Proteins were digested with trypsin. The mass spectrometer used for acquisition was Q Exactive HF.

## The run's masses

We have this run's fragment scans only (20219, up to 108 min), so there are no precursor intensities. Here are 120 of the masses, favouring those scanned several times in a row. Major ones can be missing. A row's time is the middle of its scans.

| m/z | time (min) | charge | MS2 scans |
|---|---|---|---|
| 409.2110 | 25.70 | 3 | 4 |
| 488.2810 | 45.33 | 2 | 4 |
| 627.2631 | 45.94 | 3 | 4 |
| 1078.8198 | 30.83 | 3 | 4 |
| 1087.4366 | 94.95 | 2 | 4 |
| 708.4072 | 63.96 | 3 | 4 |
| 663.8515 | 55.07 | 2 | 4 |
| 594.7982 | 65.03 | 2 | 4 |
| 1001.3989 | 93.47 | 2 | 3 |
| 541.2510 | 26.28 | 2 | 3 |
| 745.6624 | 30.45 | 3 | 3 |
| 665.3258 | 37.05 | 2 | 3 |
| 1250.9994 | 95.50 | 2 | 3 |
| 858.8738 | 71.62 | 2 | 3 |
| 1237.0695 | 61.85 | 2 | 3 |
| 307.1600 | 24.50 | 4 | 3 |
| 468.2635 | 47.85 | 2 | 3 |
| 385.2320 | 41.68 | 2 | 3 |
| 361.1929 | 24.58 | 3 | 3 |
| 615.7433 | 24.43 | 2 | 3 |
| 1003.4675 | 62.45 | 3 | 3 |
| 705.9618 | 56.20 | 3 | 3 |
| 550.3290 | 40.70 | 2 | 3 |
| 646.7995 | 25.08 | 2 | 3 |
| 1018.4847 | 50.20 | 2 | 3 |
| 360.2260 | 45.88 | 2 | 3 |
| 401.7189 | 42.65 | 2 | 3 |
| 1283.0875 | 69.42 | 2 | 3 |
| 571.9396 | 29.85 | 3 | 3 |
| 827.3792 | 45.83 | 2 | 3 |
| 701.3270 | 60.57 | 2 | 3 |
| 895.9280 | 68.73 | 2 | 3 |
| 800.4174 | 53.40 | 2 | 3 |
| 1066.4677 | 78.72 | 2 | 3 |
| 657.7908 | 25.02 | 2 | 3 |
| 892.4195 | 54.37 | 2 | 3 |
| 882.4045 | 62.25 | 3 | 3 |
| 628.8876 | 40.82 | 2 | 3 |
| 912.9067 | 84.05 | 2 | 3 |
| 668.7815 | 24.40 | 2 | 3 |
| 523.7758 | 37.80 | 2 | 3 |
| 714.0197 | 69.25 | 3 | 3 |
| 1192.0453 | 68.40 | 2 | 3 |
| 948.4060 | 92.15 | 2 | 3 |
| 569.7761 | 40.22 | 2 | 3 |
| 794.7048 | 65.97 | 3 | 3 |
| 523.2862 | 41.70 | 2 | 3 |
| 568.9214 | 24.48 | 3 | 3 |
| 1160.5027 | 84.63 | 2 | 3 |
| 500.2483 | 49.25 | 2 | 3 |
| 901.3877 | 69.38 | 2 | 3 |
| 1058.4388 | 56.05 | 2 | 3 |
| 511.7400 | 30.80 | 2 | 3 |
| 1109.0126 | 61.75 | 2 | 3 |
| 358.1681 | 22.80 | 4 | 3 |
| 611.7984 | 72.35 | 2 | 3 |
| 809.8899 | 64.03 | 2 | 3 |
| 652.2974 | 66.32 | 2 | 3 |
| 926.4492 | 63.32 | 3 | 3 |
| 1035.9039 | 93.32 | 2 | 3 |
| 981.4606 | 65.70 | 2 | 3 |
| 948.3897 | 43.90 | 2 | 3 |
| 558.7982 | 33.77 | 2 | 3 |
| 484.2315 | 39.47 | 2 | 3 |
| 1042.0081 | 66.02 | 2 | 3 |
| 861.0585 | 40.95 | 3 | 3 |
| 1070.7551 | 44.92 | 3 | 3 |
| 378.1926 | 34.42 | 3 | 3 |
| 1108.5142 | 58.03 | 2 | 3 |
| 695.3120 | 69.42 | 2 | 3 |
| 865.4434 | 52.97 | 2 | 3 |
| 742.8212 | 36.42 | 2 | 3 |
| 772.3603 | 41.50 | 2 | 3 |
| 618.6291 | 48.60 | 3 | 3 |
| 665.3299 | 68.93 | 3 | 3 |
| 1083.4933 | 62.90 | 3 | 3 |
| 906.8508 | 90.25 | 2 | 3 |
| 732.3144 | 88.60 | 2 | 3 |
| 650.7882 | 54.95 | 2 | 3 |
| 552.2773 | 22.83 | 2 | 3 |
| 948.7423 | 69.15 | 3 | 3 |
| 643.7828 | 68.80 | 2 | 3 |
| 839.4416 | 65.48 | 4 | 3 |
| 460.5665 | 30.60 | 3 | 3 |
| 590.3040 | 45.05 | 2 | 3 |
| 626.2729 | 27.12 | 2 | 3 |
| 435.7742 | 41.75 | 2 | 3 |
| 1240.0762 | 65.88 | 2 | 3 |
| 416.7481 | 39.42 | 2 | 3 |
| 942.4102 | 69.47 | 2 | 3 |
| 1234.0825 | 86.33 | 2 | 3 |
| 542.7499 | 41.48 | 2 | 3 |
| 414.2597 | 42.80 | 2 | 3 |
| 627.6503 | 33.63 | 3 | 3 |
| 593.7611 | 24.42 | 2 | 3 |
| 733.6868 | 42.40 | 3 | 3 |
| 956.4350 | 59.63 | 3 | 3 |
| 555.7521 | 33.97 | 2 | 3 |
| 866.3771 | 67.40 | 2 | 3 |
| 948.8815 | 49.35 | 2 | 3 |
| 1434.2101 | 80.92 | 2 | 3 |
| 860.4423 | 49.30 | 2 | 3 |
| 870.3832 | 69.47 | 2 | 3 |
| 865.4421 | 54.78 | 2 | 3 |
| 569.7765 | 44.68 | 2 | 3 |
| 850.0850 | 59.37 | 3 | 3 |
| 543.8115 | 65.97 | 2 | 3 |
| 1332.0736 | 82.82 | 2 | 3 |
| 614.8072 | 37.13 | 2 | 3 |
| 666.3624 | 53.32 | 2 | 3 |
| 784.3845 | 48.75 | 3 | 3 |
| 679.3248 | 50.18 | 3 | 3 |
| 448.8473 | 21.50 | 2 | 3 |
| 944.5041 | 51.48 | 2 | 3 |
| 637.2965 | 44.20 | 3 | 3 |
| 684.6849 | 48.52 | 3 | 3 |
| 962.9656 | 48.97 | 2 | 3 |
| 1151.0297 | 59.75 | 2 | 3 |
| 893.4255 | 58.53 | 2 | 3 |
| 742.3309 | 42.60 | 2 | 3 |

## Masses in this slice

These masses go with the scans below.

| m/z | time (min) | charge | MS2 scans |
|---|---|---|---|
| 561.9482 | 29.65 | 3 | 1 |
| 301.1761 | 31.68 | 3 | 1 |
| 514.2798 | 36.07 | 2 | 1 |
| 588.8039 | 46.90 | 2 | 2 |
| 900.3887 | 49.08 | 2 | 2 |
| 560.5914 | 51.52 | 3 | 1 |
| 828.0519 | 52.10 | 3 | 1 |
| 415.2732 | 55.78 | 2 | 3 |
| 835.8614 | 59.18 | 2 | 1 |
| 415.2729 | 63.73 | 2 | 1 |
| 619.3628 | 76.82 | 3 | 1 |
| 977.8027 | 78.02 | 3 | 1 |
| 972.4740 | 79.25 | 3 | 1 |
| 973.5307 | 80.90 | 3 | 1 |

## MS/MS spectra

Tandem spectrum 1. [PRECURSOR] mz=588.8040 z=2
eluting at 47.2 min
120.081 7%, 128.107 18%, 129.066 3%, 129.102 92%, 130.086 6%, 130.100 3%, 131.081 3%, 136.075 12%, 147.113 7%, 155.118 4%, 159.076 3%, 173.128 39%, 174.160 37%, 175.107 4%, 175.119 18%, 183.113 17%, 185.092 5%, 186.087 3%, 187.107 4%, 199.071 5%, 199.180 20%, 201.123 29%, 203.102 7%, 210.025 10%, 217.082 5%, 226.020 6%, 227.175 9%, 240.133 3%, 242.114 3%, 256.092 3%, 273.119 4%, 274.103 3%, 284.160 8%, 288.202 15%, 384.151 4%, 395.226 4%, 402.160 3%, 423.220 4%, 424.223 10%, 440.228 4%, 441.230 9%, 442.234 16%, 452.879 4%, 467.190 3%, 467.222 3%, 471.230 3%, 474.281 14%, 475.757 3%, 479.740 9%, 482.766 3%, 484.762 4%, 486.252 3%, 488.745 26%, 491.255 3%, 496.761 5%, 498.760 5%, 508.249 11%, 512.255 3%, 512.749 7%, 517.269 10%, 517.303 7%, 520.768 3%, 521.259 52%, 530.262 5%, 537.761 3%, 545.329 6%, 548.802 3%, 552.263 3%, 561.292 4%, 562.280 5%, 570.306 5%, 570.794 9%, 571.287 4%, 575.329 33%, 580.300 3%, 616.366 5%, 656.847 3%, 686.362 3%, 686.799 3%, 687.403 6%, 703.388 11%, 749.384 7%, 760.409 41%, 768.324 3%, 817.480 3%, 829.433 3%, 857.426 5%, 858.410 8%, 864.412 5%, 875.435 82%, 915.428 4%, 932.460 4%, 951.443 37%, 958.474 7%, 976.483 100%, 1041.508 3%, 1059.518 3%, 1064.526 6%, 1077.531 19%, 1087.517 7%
Ion assignments:
y1 +R	175.12
y2 +L	288.20
y3 +W	474.28
y4 +T	575.33
y7 +NGE	875.44
y8 +T	976.48
y8++	488.75
y9 +T	1077.53
b2 +VT	201.12
y5-H2O	686.36
y7-H2O	857.43
y7-NH3	858.41
y8-H2O	958.47
y8-H2O++	479.74
y9-H2O	1059.52
y9-H2O++	530.26
b2-H2O	183.11
b3-H2O	284.16
a2	173.13
TT-CO internal	175.11
TT-H2O internal	185.09
TT internal	203.10
TNG internal	273.12
TNGE internal	402.16
Candidates, best first:
- VTTNGETWLR - 0.99

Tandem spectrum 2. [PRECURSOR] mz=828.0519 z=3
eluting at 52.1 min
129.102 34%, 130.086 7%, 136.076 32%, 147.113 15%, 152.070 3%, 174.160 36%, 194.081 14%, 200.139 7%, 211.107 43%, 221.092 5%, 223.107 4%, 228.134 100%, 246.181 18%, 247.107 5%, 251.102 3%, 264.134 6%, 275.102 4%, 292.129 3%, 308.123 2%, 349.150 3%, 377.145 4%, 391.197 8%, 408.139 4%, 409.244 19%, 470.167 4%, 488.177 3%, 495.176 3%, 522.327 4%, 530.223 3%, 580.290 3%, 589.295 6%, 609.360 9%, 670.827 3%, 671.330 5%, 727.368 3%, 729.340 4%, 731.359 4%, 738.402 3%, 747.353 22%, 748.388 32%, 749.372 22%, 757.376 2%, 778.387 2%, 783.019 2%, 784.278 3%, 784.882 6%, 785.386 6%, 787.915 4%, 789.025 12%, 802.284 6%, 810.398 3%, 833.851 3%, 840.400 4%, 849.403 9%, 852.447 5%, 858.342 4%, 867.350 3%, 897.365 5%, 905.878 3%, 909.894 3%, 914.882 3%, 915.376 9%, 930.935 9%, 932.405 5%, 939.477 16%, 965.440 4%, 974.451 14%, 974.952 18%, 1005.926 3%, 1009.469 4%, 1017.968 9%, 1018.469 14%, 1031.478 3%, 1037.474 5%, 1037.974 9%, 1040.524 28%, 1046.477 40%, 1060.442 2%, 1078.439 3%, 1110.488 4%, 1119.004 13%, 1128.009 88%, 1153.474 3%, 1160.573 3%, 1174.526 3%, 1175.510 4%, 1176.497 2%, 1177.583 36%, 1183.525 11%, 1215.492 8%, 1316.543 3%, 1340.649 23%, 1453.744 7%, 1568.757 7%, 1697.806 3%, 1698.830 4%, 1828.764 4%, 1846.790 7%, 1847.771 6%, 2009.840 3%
Ion assignments:
y1 +K	147.11
y2 +V	246.18
y3 +Y	409.24
y4 +L	522.33
y5 +S	609.36
y6 +E	738.40
y7 +N	852.45
y8 +S	939.48
y9 +T	1040.52
y10 +H	1177.58
y10++	589.30
y11 +Y	1340.65
y11++	670.83
y12++ +L	727.37
y13 +D	1568.76
y13++	784.88
y14 +E	1697.81
y14++	849.40
y15++ +Y	930.94
y16++ +S	974.45
y17++ +S	1017.97
y18++ +G	1046.48
y19++ +Y	1128.01
b2 +VQ	228.13
b3 +Y	391.20
y1-H2O	129.10
y1-NH3	130.09
y10-H2O++	580.29
y14-H2O++	840.40
y16-H2O++	965.44
y18-NH3++	1037.97
y20-NH3++	1183.53
b2-NH3	211.11
b8-NH3	897.37
a2	200.14
YG internal	221.09
SY-CO internal	223.11
SY internal	251.10
QY-CO internal	264.13
QY internal	292.13
YGS internal	308.12
QYG internal	349.15
YED internal	408.14
Y immonium	136.08
y13++ iso1	785.39
y16++ iso1	974.95
y17++ iso1	1018.47
Candidates, best first:
- VQYGSSYEDLYHTSNESLYVK - 0.99

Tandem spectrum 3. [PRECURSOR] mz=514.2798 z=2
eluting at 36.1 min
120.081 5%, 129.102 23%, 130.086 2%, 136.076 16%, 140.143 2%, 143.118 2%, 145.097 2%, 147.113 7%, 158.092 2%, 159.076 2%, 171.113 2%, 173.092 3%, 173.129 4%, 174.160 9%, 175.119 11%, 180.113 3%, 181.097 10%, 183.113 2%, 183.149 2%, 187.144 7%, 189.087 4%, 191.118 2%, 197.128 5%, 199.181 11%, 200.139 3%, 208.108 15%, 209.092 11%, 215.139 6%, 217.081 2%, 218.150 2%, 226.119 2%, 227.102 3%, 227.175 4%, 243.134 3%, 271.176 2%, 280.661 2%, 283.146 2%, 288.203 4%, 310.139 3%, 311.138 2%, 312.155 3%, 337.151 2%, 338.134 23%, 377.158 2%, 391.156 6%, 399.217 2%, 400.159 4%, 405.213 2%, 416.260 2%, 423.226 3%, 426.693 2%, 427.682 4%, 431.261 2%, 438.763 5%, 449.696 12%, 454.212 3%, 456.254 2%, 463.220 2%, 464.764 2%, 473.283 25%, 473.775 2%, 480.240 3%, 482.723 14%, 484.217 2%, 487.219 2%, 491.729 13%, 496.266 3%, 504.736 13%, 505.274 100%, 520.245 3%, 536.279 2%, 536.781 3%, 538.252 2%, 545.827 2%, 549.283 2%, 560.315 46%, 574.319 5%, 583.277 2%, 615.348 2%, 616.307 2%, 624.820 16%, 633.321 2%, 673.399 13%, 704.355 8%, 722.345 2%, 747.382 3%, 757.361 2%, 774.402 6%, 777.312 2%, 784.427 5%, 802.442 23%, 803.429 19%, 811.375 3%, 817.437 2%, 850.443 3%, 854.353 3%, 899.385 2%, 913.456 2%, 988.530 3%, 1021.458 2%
Ion assignments:
y1 +R	175.12
y2 +L	288.20
y3 +Q	416.26
y4 +G	473.28
y5 +S	560.32
y5++	280.66
y6 +L	673.40
y7 +E	802.44
b2 +QP	226.12
y1-NH3	158.09
y2-NH3	271.18
y4-NH3	456.25
y7-H2O	784.43
b2-H2O	208.11
b2-NH3	209.09
b3-H2O	337.15
b3-NH3	338.13
b5-NH3	538.25
b7-H2O	722.35
p-H2O++	505.27
EL-CO internal	215.14
PE internal	227.10
EL internal	243.13
Candidates, best first:
- QPELSGQLR - 0.99

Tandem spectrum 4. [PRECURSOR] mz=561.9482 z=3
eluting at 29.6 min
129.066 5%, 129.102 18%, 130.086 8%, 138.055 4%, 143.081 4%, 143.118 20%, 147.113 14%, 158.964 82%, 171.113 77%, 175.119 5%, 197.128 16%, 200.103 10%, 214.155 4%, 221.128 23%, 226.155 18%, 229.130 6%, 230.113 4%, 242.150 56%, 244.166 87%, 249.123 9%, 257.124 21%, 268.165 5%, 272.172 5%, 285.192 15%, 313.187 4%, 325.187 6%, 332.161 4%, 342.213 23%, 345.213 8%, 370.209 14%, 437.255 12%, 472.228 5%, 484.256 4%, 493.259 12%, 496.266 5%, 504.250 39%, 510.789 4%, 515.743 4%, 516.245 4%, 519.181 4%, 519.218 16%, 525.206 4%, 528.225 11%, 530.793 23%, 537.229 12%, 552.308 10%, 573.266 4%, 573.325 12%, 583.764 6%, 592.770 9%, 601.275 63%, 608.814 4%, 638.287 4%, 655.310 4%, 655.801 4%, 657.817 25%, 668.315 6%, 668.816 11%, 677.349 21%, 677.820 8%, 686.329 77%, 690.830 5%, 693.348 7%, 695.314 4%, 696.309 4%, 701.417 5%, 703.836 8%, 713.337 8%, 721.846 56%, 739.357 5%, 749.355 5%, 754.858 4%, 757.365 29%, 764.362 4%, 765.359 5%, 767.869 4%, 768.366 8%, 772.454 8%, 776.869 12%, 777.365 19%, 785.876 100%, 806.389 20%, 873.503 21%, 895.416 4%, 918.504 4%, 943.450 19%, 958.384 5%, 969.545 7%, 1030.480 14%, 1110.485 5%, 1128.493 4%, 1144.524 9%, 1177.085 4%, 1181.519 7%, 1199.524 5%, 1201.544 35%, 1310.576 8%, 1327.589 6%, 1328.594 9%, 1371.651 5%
Ion assignments:
y1 +K	147.11
y2 +P	244.17
y3 +T	345.21
y7	677.35
y8 +E	806.39
y9 +H	943.45
y9++	472.23
y10 +S	1030.48
y10++	515.74
y11 +N	1144.52
y12 +G	1201.54
y12++	601.28
y13++ +I	657.82
y14 +G	1371.65
y14++	686.33
y15++ +A	721.85
y16++ +A	757.37
y17++ +G	785.88
b2 +IG	171.11
b3 +A	242.15
b4 +A	313.19
b5 +G	370.21
b11++	504.25
y1-H2O	129.10
y1-NH3	130.09
y2-H2O	226.16
y14-NH3++	677.82
y15-NH3++	713.34
y17-H2O++	776.87
y17-NH3++	777.37
a2	143.12
a3	214.16
a4	285.19
a5	342.21
GA internal	129.07
AA internal	143.08
GAA internal	200.10
GAAG internal	257.12
y10++ iso1	516.25
Candidates, best first:
- IGAAGIGNSHEGSSTTPK - 0.99

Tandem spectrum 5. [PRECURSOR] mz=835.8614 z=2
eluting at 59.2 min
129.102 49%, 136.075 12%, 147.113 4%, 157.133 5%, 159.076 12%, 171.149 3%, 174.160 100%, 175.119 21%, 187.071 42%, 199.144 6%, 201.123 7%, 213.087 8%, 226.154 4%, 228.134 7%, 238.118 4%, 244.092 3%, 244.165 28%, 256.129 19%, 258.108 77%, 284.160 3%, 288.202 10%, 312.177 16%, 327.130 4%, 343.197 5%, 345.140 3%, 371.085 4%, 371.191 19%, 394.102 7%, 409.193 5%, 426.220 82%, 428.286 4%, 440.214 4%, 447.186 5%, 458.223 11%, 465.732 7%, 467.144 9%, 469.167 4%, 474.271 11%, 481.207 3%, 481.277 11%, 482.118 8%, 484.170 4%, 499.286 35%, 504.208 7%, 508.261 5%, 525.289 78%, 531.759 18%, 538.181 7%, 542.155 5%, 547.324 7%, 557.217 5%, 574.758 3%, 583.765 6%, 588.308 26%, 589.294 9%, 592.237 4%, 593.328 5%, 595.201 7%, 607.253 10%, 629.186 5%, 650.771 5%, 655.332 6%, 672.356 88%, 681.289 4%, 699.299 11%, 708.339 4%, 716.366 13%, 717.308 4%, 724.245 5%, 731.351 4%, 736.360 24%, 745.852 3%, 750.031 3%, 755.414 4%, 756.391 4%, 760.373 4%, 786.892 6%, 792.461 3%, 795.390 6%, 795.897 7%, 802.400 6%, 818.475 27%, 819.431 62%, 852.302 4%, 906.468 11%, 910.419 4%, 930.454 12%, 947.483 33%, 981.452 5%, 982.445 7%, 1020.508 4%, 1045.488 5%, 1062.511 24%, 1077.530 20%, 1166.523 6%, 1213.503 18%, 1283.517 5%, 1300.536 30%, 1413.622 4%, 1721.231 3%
Ion assignments:
y1 +R	175.12
y2 +H	312.18
y3 +N	426.22
y4 +V	525.29
y5 +F	672.36
y6 +F	819.43
y7 +Q	947.48
y8 +D	1062.51
y8++	531.76
y9 +C[+47.9847]	1213.50
y9++	607.25
y10 +S	1300.54
y10++	650.77
y11 +L	1413.62
b2 +DA	187.07
b3 +A	258.11
b4 +L	371.19
b5 +S	458.22
b7 +C[+47.9847]D	724.25
b8 +Q	852.30
y3-NH3	409.19
y4-NH3	508.26
y5-NH3	655.33
y6-NH3	802.40
y7-NH3	930.45
y7-NH3++	465.73
y8-NH3	1045.49
y10-NH3	1283.52
b5-H2O	440.21
a2	159.08
a4	343.20
LS internal	201.12
DQ internal	244.09
LSC[+47.9847]D internal	467.14
SC[+47.9847]DQ internal	482.12
C[+47.9847]DQF internal	542.16
Candidates, best first:
- DAALSC[+47.9847]DQFFVNHR - 0.90

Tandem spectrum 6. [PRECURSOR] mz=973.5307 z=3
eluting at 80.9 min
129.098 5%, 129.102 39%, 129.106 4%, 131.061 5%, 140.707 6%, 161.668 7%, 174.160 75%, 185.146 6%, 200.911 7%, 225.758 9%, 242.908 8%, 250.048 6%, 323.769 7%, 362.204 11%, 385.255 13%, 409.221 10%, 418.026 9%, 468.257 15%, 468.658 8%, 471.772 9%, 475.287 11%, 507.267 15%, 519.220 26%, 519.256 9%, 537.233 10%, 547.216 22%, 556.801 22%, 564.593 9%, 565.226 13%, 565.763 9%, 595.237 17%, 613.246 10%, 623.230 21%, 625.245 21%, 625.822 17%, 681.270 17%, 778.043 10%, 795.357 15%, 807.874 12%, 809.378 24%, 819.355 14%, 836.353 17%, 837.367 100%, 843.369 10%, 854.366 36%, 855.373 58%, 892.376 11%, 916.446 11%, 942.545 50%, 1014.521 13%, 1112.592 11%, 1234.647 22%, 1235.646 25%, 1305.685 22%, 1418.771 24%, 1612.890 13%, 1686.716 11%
Ion assignments:
y4	362.20
y5 +I	475.29
y9	942.55
y9++	471.77
y11 +YE	1234.65
y12 +A	1305.69
y13 +I	1418.77
b10++	507.27
b11 +V	1112.59
b11++	556.80
y1-H2O	129.10
PIWA internal	468.26
y11 iso1	1235.65
Candidates, best first:
- AALKDLSADQVSSLVIAYEPIWAIGTGK as its M+2 isotope - 0.90

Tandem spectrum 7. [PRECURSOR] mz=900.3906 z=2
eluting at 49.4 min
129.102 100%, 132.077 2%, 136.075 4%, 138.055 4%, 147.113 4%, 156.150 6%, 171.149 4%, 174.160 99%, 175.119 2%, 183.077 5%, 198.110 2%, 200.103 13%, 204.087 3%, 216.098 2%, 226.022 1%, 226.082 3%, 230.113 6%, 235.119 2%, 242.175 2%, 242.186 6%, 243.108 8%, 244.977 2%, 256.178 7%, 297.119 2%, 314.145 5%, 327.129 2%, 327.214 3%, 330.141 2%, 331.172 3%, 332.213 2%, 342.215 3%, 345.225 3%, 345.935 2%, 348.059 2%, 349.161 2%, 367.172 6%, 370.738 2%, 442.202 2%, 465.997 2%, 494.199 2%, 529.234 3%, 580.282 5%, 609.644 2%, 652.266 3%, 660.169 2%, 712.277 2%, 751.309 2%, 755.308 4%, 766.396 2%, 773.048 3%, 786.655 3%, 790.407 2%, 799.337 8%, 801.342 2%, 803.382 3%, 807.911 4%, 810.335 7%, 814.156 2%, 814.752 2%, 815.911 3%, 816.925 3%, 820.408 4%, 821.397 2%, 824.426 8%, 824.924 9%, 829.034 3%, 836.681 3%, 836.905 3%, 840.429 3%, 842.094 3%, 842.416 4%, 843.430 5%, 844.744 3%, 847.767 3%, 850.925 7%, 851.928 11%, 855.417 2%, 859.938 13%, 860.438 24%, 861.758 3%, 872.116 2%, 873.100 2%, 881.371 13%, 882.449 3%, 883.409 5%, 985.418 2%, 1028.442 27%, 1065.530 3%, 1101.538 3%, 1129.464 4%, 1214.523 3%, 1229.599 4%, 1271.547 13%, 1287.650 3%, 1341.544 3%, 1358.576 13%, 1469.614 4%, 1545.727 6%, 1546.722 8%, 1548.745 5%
Ion assignments:
y2 +PN	230.11
y3 +H	367.17
y5 +NV	580.28
y7 +DD	810.34
y8 +A	881.37
y9 +F	1028.44
y10 +W	1214.52
y11 +G	1271.55
y12 +S	1358.58
b2 +AQ	200.10
b3 +N	314.15
b4 +Q	442.20
b5 +S	529.23
y3-H2O	349.16
y12-NH3	1341.54
y13-NH3	1469.61
b2-NH3	183.08
b3-NH3	297.12
b7-NH3	755.31
NQS internal	330.14
Candidates, best first:
- AQNQSGWFADDNVHPN - 0.99

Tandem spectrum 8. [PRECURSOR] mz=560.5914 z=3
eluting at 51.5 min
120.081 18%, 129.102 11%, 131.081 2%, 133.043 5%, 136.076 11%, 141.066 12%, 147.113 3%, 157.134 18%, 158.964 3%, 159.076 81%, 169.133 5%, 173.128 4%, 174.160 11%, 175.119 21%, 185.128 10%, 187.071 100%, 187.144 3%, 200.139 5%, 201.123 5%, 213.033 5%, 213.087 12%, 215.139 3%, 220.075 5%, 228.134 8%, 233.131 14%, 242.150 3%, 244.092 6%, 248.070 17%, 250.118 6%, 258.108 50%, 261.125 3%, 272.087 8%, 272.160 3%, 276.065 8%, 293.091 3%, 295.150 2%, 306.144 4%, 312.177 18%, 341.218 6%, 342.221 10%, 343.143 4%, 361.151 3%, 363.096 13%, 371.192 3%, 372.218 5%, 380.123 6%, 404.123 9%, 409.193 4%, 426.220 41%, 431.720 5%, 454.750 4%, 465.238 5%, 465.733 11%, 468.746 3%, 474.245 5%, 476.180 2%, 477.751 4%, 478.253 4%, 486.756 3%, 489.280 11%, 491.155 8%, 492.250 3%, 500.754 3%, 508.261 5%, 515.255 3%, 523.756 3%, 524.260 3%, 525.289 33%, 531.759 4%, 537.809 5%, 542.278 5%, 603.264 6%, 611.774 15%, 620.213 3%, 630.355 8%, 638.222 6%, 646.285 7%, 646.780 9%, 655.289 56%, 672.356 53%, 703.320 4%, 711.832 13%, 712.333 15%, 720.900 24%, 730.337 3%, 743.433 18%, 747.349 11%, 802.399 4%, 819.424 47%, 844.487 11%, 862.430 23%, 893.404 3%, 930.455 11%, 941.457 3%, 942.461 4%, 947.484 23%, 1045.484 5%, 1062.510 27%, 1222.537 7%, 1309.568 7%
Relative to scan 5, the neutral mass is about 9.04 Da heavier. The peaks in common include that scan's y2, y3, y4, y5, y6, y7, y8 and y8++. Shifted by that mass, divided by the ion's charge: scan 5's y9 to 1222.54, y9++ to 611.77, y10 to 1309.57, y10++ to 655.29.
Ion assignments:
y1 +R	175.12
y2 +H	312.18
y3 +N	426.22
y4 +V	525.29
y5 +F	672.36
y6 +F	819.42
y7 +Q	947.48
y7++	474.25
y8 +D	1062.51
y8++	531.76
y9 +C[+57.0215]	1222.54
y9++	611.77
y10 +S	1309.57
y10++	655.29
y11++ +L	711.83
y12++ +A	747.35
b2 +DA	187.07
b3 +A	258.11
b4 +L	371.19
y2-NH3	295.15
y3-NH3	409.19
y4-NH3	508.26
y6-NH3	802.40
y7-NH3	930.46
y7-NH3++	465.73
y8-NH3	1045.48
y9-NH3++	603.26
y10-H2O++	646.29
y10-NH3++	646.78
y11-NH3++	703.32
a2	159.08
AL-CO internal	157.13
LS-CO internal	173.13
AL internal	185.13
LS internal	201.12
SC[+57.0215]-CO internal	220.08
DQ internal	244.09
SC[+57.0215] internal	248.07
ALS internal	272.16
C[+57.0215]D internal	276.07
LSC[+57.0215]-H2O internal	343.14
LSC[+57.0215] internal	361.15
SC[+57.0215]D internal	363.10
C[+57.0215]DQ internal	404.12
LSC[+57.0215]D internal	476.18
SC[+57.0215]DQ internal	491.16
F immonium	120.08
C(cam) immonium	133.04
y11++ iso1	712.33
Candidates, best first:
- DAALSC[+57.0215]DQFFVNHR - 0.99

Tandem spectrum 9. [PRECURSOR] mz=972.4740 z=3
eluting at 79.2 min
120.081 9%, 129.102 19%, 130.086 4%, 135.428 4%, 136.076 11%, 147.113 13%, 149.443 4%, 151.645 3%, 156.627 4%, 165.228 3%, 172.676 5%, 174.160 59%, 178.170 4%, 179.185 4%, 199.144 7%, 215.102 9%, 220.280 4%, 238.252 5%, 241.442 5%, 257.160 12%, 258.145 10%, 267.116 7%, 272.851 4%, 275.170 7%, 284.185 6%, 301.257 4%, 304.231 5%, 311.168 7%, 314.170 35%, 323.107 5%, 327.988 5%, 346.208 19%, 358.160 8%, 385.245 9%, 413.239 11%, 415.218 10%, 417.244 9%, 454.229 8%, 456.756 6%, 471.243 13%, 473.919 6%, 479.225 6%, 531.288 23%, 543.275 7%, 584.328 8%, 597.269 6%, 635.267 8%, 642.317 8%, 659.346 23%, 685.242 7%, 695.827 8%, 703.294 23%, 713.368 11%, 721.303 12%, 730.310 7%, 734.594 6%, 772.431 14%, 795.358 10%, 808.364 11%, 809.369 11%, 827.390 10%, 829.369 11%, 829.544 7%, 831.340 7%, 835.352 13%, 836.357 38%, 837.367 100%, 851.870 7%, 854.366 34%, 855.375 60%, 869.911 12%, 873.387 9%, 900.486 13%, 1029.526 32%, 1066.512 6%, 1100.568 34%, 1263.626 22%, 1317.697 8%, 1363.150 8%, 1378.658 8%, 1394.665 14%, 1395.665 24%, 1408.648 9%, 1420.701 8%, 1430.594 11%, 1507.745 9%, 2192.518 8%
Ion assignments:
y1 +K	147.11
y2 +Q	275.17
y3 +A	346.21
y4 +A	417.24
y5 +N	531.29
y6 +Q	659.35
y7 +L	772.43
y8 +Q	900.49
y9 +E	1029.53
y10 +A	1100.57
y11 +Y	1263.63
y12 +M	1394.67
y13 +I	1507.75
b2 +VD	215.10
b3 +V	314.17
b4 +V	413.24
b14	1408.65
y1-H2O	129.10
y1-NH3	130.09
y2-H2O	257.16
y2-NH3	258.15
y6-NH3	642.32
y15-NH3++	869.91
a4	385.25
DVVT internal	415.22
F immonium	120.08
Y immonium	136.08
y12 iso1	1395.67
Candidates, best first:
- VDVVTGATESSNTFIMYAEQLQNAAQK - 0.99

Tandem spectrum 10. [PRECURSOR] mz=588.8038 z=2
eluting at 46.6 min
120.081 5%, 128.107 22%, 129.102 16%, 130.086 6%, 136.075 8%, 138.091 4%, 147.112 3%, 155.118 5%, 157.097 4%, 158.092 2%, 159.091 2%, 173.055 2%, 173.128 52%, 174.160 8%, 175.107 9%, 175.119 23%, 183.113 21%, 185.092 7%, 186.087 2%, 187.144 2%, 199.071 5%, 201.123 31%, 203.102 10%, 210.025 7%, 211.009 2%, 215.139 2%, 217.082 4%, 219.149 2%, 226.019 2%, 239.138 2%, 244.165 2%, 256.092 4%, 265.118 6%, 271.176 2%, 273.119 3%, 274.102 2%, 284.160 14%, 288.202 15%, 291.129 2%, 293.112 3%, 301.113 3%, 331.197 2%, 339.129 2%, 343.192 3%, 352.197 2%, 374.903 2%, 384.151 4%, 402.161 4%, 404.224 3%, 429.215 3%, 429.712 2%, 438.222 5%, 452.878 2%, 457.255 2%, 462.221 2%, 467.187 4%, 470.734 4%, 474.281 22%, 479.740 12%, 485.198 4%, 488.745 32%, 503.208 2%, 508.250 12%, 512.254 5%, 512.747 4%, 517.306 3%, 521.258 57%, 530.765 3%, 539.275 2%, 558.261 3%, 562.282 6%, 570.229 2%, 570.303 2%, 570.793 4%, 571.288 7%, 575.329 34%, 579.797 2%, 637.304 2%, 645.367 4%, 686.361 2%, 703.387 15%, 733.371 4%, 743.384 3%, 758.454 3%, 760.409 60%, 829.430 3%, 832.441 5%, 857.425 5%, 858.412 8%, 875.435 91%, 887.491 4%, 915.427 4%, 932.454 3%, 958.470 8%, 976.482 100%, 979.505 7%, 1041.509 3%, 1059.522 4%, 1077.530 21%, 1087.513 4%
The same precursor as scan 1. Shared peaks include scan 1's y1, y2, y3, y4, y7, y8, y8++ and y9.
Ion assignments:
y1 +R	175.12
y2 +L	288.20
y3 +W	474.28
y4 +T	575.33
y7 +NGE	875.44
y7++	438.22
y8 +T	976.48
y8++	488.75
y9 +T	1077.53
b2 +VT	201.12
y1-NH3	158.09
y2-NH3	271.18
y3-NH3	457.26
y5-H2O	686.36
y6-H2O	743.38
y7-H2O	857.43
y7-NH3	858.41
y7-H2O++	429.22
y7-NH3++	429.71
y8-H2O	958.47
y8-H2O++	479.74
y9-H2O	1059.52
b2-H2O	183.11
b3-H2O	284.16
a2	173.13
p-H2O++	579.80
TT-CO internal	175.11
TT-H2O internal	185.09
TT internal	203.10
TNG internal	273.12
NGE internal	301.11
TNGE internal	402.16
W immonium	159.09
Candidates, best first:
- VTTNGETWLR - 0.99

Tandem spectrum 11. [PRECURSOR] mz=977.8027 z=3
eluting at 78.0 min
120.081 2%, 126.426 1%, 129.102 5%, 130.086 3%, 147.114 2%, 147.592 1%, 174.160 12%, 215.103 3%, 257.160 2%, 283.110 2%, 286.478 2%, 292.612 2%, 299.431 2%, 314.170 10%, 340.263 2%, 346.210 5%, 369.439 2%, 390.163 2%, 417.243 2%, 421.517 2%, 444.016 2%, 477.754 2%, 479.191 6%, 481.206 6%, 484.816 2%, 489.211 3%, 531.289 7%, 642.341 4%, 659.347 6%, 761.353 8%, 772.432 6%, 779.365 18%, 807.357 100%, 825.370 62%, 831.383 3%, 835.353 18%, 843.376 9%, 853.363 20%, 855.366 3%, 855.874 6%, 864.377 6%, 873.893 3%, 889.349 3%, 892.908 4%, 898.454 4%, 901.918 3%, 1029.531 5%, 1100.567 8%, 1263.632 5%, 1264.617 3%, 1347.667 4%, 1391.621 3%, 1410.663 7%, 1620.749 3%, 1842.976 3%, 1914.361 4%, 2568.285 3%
Compared with scan 9, this peptide measures about 15.99 Da heavier. Shared peaks include that scan's y3, y4, y5, y6, y7, y9, y10 and y11. Shifted by that mass: that scan's y12 to 1410.66.
Ion assignments:
y1 +K	147.11
y3 +AQ	346.21
y4 +A	417.24
y5 +N	531.29
y6 +Q	659.35
y7 +L	772.43
y9 +EQ	1029.53
y10 +A	1100.57
y11 +Y	1263.63
y12 +M[+15.9949]	1410.66
b2 +VD	215.10
b3 +V	314.17
b7	642.34
y1-H2O	129.10
y1-NH3	130.09
y2-H2O	257.16
b14-NH3	1391.62
F immonium	120.08
Candidates, best first:
- VDVVTGATESSNTFIM[+15.9949]YAEQLQNAAQK - 0.99

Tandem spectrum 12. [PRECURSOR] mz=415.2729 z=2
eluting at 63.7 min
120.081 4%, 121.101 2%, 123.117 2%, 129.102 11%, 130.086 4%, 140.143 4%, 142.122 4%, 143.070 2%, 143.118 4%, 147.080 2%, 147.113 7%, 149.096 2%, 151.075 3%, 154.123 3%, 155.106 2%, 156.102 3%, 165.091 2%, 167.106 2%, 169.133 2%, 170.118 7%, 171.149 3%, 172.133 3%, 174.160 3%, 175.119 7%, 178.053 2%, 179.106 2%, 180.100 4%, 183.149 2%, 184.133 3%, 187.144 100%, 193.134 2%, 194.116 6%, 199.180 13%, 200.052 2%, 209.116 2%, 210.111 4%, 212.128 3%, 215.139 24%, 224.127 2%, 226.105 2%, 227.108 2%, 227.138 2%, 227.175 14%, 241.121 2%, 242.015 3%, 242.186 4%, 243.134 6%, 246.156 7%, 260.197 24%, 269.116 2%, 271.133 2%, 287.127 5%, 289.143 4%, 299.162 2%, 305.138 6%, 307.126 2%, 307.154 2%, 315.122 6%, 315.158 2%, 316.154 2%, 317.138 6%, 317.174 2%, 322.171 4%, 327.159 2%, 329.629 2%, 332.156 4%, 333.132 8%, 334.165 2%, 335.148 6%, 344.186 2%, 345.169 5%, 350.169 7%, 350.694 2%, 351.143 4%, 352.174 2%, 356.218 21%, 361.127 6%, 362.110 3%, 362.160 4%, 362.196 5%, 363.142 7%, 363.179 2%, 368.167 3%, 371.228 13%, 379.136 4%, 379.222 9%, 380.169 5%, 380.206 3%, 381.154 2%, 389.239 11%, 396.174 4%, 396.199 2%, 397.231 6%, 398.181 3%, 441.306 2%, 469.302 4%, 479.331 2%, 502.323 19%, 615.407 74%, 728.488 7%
Ion assignments:
y1 +K	147.11
y2 +L	260.20
y4 +EL	502.32
y5 +L	615.41
y6 +I	728.49
b2 +TI	215.14
y1-H2O	129.10
y1-NH3	130.09
y2-H2O	242.19
a2	187.14
IL-CO internal	199.18
IL internal	227.18
LE internal	243.13
ILE internal	356.22
ILEL internal	469.30
Candidates, best first:
- TILELLK - 0.60
- TILLELK - 0.35
These differ by one swap of neighbours.

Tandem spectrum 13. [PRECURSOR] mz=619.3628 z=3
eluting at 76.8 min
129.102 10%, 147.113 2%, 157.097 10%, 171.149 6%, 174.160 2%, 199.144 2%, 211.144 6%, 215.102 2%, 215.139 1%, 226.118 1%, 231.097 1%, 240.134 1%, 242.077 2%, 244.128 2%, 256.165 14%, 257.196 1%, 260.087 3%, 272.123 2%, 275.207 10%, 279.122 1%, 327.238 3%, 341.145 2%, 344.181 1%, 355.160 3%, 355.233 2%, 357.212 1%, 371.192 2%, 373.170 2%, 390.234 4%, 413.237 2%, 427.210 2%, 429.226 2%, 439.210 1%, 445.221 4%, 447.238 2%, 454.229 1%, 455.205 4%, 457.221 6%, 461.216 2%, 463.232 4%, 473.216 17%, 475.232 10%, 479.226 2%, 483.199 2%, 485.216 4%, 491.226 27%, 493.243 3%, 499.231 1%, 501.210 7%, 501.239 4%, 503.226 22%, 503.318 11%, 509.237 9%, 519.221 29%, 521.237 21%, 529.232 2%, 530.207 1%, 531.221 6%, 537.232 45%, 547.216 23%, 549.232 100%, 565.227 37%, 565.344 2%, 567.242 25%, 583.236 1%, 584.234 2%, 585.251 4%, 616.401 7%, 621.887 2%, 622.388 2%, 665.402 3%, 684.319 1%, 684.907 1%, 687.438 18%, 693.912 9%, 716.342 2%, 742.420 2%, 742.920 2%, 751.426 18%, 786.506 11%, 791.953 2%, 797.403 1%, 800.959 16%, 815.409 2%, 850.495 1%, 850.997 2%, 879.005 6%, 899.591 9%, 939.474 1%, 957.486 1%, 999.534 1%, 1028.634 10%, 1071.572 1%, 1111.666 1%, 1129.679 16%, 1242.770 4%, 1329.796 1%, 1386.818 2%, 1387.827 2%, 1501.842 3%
Ion assignments:
y1 +K	147.11
y2 +K	275.21
y3 +D	390.23
y4 +L	503.32
y5 +I	616.40
y6 +A	687.44
y7 +V	786.51
y8 +L	899.59
y9 +E	1028.63
y10 +T	1129.68
y10++	565.34
y11 +L	1242.77
y11++	621.89
y12 +S	1329.80
y12++	665.40
y13 +G	1386.82
y13++	693.91
y14 +D	1501.84
y14++	751.43
y15++ +V	800.96
y16++ +V	850.50
y17++ +G	879.01
b2 +VG	157.10
b3 +V	256.17
b4 +V	355.23
b10	957.49
y2-H2O	257.20
y10-H2O	1111.67
y13-H2O++	684.91
y14-H2O++	742.42
y15-H2O++	791.95
b10-H2O	939.47
a2	129.10
a4	327.24
DGS-H2O internal	242.08
DGS internal	260.09
VDG internal	272.12
LTE internal	344.18
LDK internal	357.21
GVVD internal	371.19
DGSL internal	373.17
ELVA internal	413.24
y11++ iso1	622.39
y14-H2O++ iso1	742.92
y16++ iso1	851.00
y13 iso1	1387.83
Candidates, best first:
- VGVVDGSLTELVAILDKK - 0.99

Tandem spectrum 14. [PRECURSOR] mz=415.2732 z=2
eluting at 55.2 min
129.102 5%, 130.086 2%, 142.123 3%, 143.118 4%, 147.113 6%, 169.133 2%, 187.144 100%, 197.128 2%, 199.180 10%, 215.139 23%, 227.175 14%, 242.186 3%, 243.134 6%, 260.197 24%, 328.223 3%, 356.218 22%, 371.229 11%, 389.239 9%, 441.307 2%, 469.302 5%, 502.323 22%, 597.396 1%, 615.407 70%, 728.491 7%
Ion assignments:
y1 +K	147.11
y2 +L	260.20
y4 +EL	502.32
y5 +L	615.41
y6 +I	728.49
b2 +TI	215.14
b3 +L	328.22
y1-H2O	129.10
y1-NH3	130.09
y2-H2O	242.19
y5-H2O	597.40
b2-H2O	197.13
a2	187.14
IL-CO internal	199.18
IL internal	227.18
LE internal	243.13
ILE internal	356.22
ILEL internal	469.30
Candidates, best first:
- TILELLK - 0.55
- TILLELK - 0.45
These differ by one swap of neighbours.

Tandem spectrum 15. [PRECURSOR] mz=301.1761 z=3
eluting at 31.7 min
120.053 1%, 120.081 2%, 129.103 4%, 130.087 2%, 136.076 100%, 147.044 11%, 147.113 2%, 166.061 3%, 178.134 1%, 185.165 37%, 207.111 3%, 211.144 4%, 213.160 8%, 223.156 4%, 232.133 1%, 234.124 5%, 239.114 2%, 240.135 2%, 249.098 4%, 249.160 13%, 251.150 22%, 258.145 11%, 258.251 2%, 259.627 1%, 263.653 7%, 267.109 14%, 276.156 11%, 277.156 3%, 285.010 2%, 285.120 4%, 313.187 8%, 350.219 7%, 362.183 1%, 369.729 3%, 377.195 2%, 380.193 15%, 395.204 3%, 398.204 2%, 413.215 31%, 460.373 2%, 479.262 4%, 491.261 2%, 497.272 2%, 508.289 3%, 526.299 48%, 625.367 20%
Ion assignments:
y1 +K	147.11
y2 +E	276.16
y3 +H	413.22
y3++	207.11
y4 +L	526.30
y4++	263.65
y5 +V	625.37
y5++	313.19
y6++ +L	369.73
b2 +YL	277.16
y1-H2O	129.10
y1-NH3	130.09
y2-H2O	258.15
y3-H2O	395.20
y4-H2O	508.29
a2	249.16
LV-CO internal	185.17
LV internal	213.16
LH-CO internal	223.16
HE-CO internal	239.11
HE-H2O internal	249.10
LH internal	251.15
HE internal	267.11
VLH internal	350.22
LHE-H2O internal	362.18
LHE internal	380.19
VLHE internal	479.26
Y immonium	136.08
Candidates, best first:
- YLVLHEK - 0.99

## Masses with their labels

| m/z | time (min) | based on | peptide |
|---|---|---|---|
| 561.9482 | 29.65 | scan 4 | IGAAGIGNSHEGSSTTPK |
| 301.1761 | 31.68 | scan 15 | YLVLHEK |
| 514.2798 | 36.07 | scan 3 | QPELSGQLR |
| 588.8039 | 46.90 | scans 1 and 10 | VTTNGETWLR |
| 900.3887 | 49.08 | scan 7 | AQNQSGWFADDNVHPN |
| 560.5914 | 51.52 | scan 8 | DAALSC[+57.0215]DQFFVNHR |
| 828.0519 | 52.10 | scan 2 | VQYGSSYEDLYHTSNESLYVK |
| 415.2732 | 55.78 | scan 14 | TILELLK (uncertain) |
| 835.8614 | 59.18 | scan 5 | DAALSC[+47.9847]DQFFVNHR |
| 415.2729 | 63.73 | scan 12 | TILELLK (uncertain) |
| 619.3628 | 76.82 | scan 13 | VGVVDGSLTELVAILDKK |
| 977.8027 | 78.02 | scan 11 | VDVVTGATESSNTFIM[+15.9949]YAEQLQNAAQK |
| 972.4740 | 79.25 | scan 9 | VDVVTGATESSNTFIMYAEQLQNAAQK |
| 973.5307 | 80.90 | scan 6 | AALKDLSADQVSSLVIAYEPIWAIGTGK as its M+2 isotope |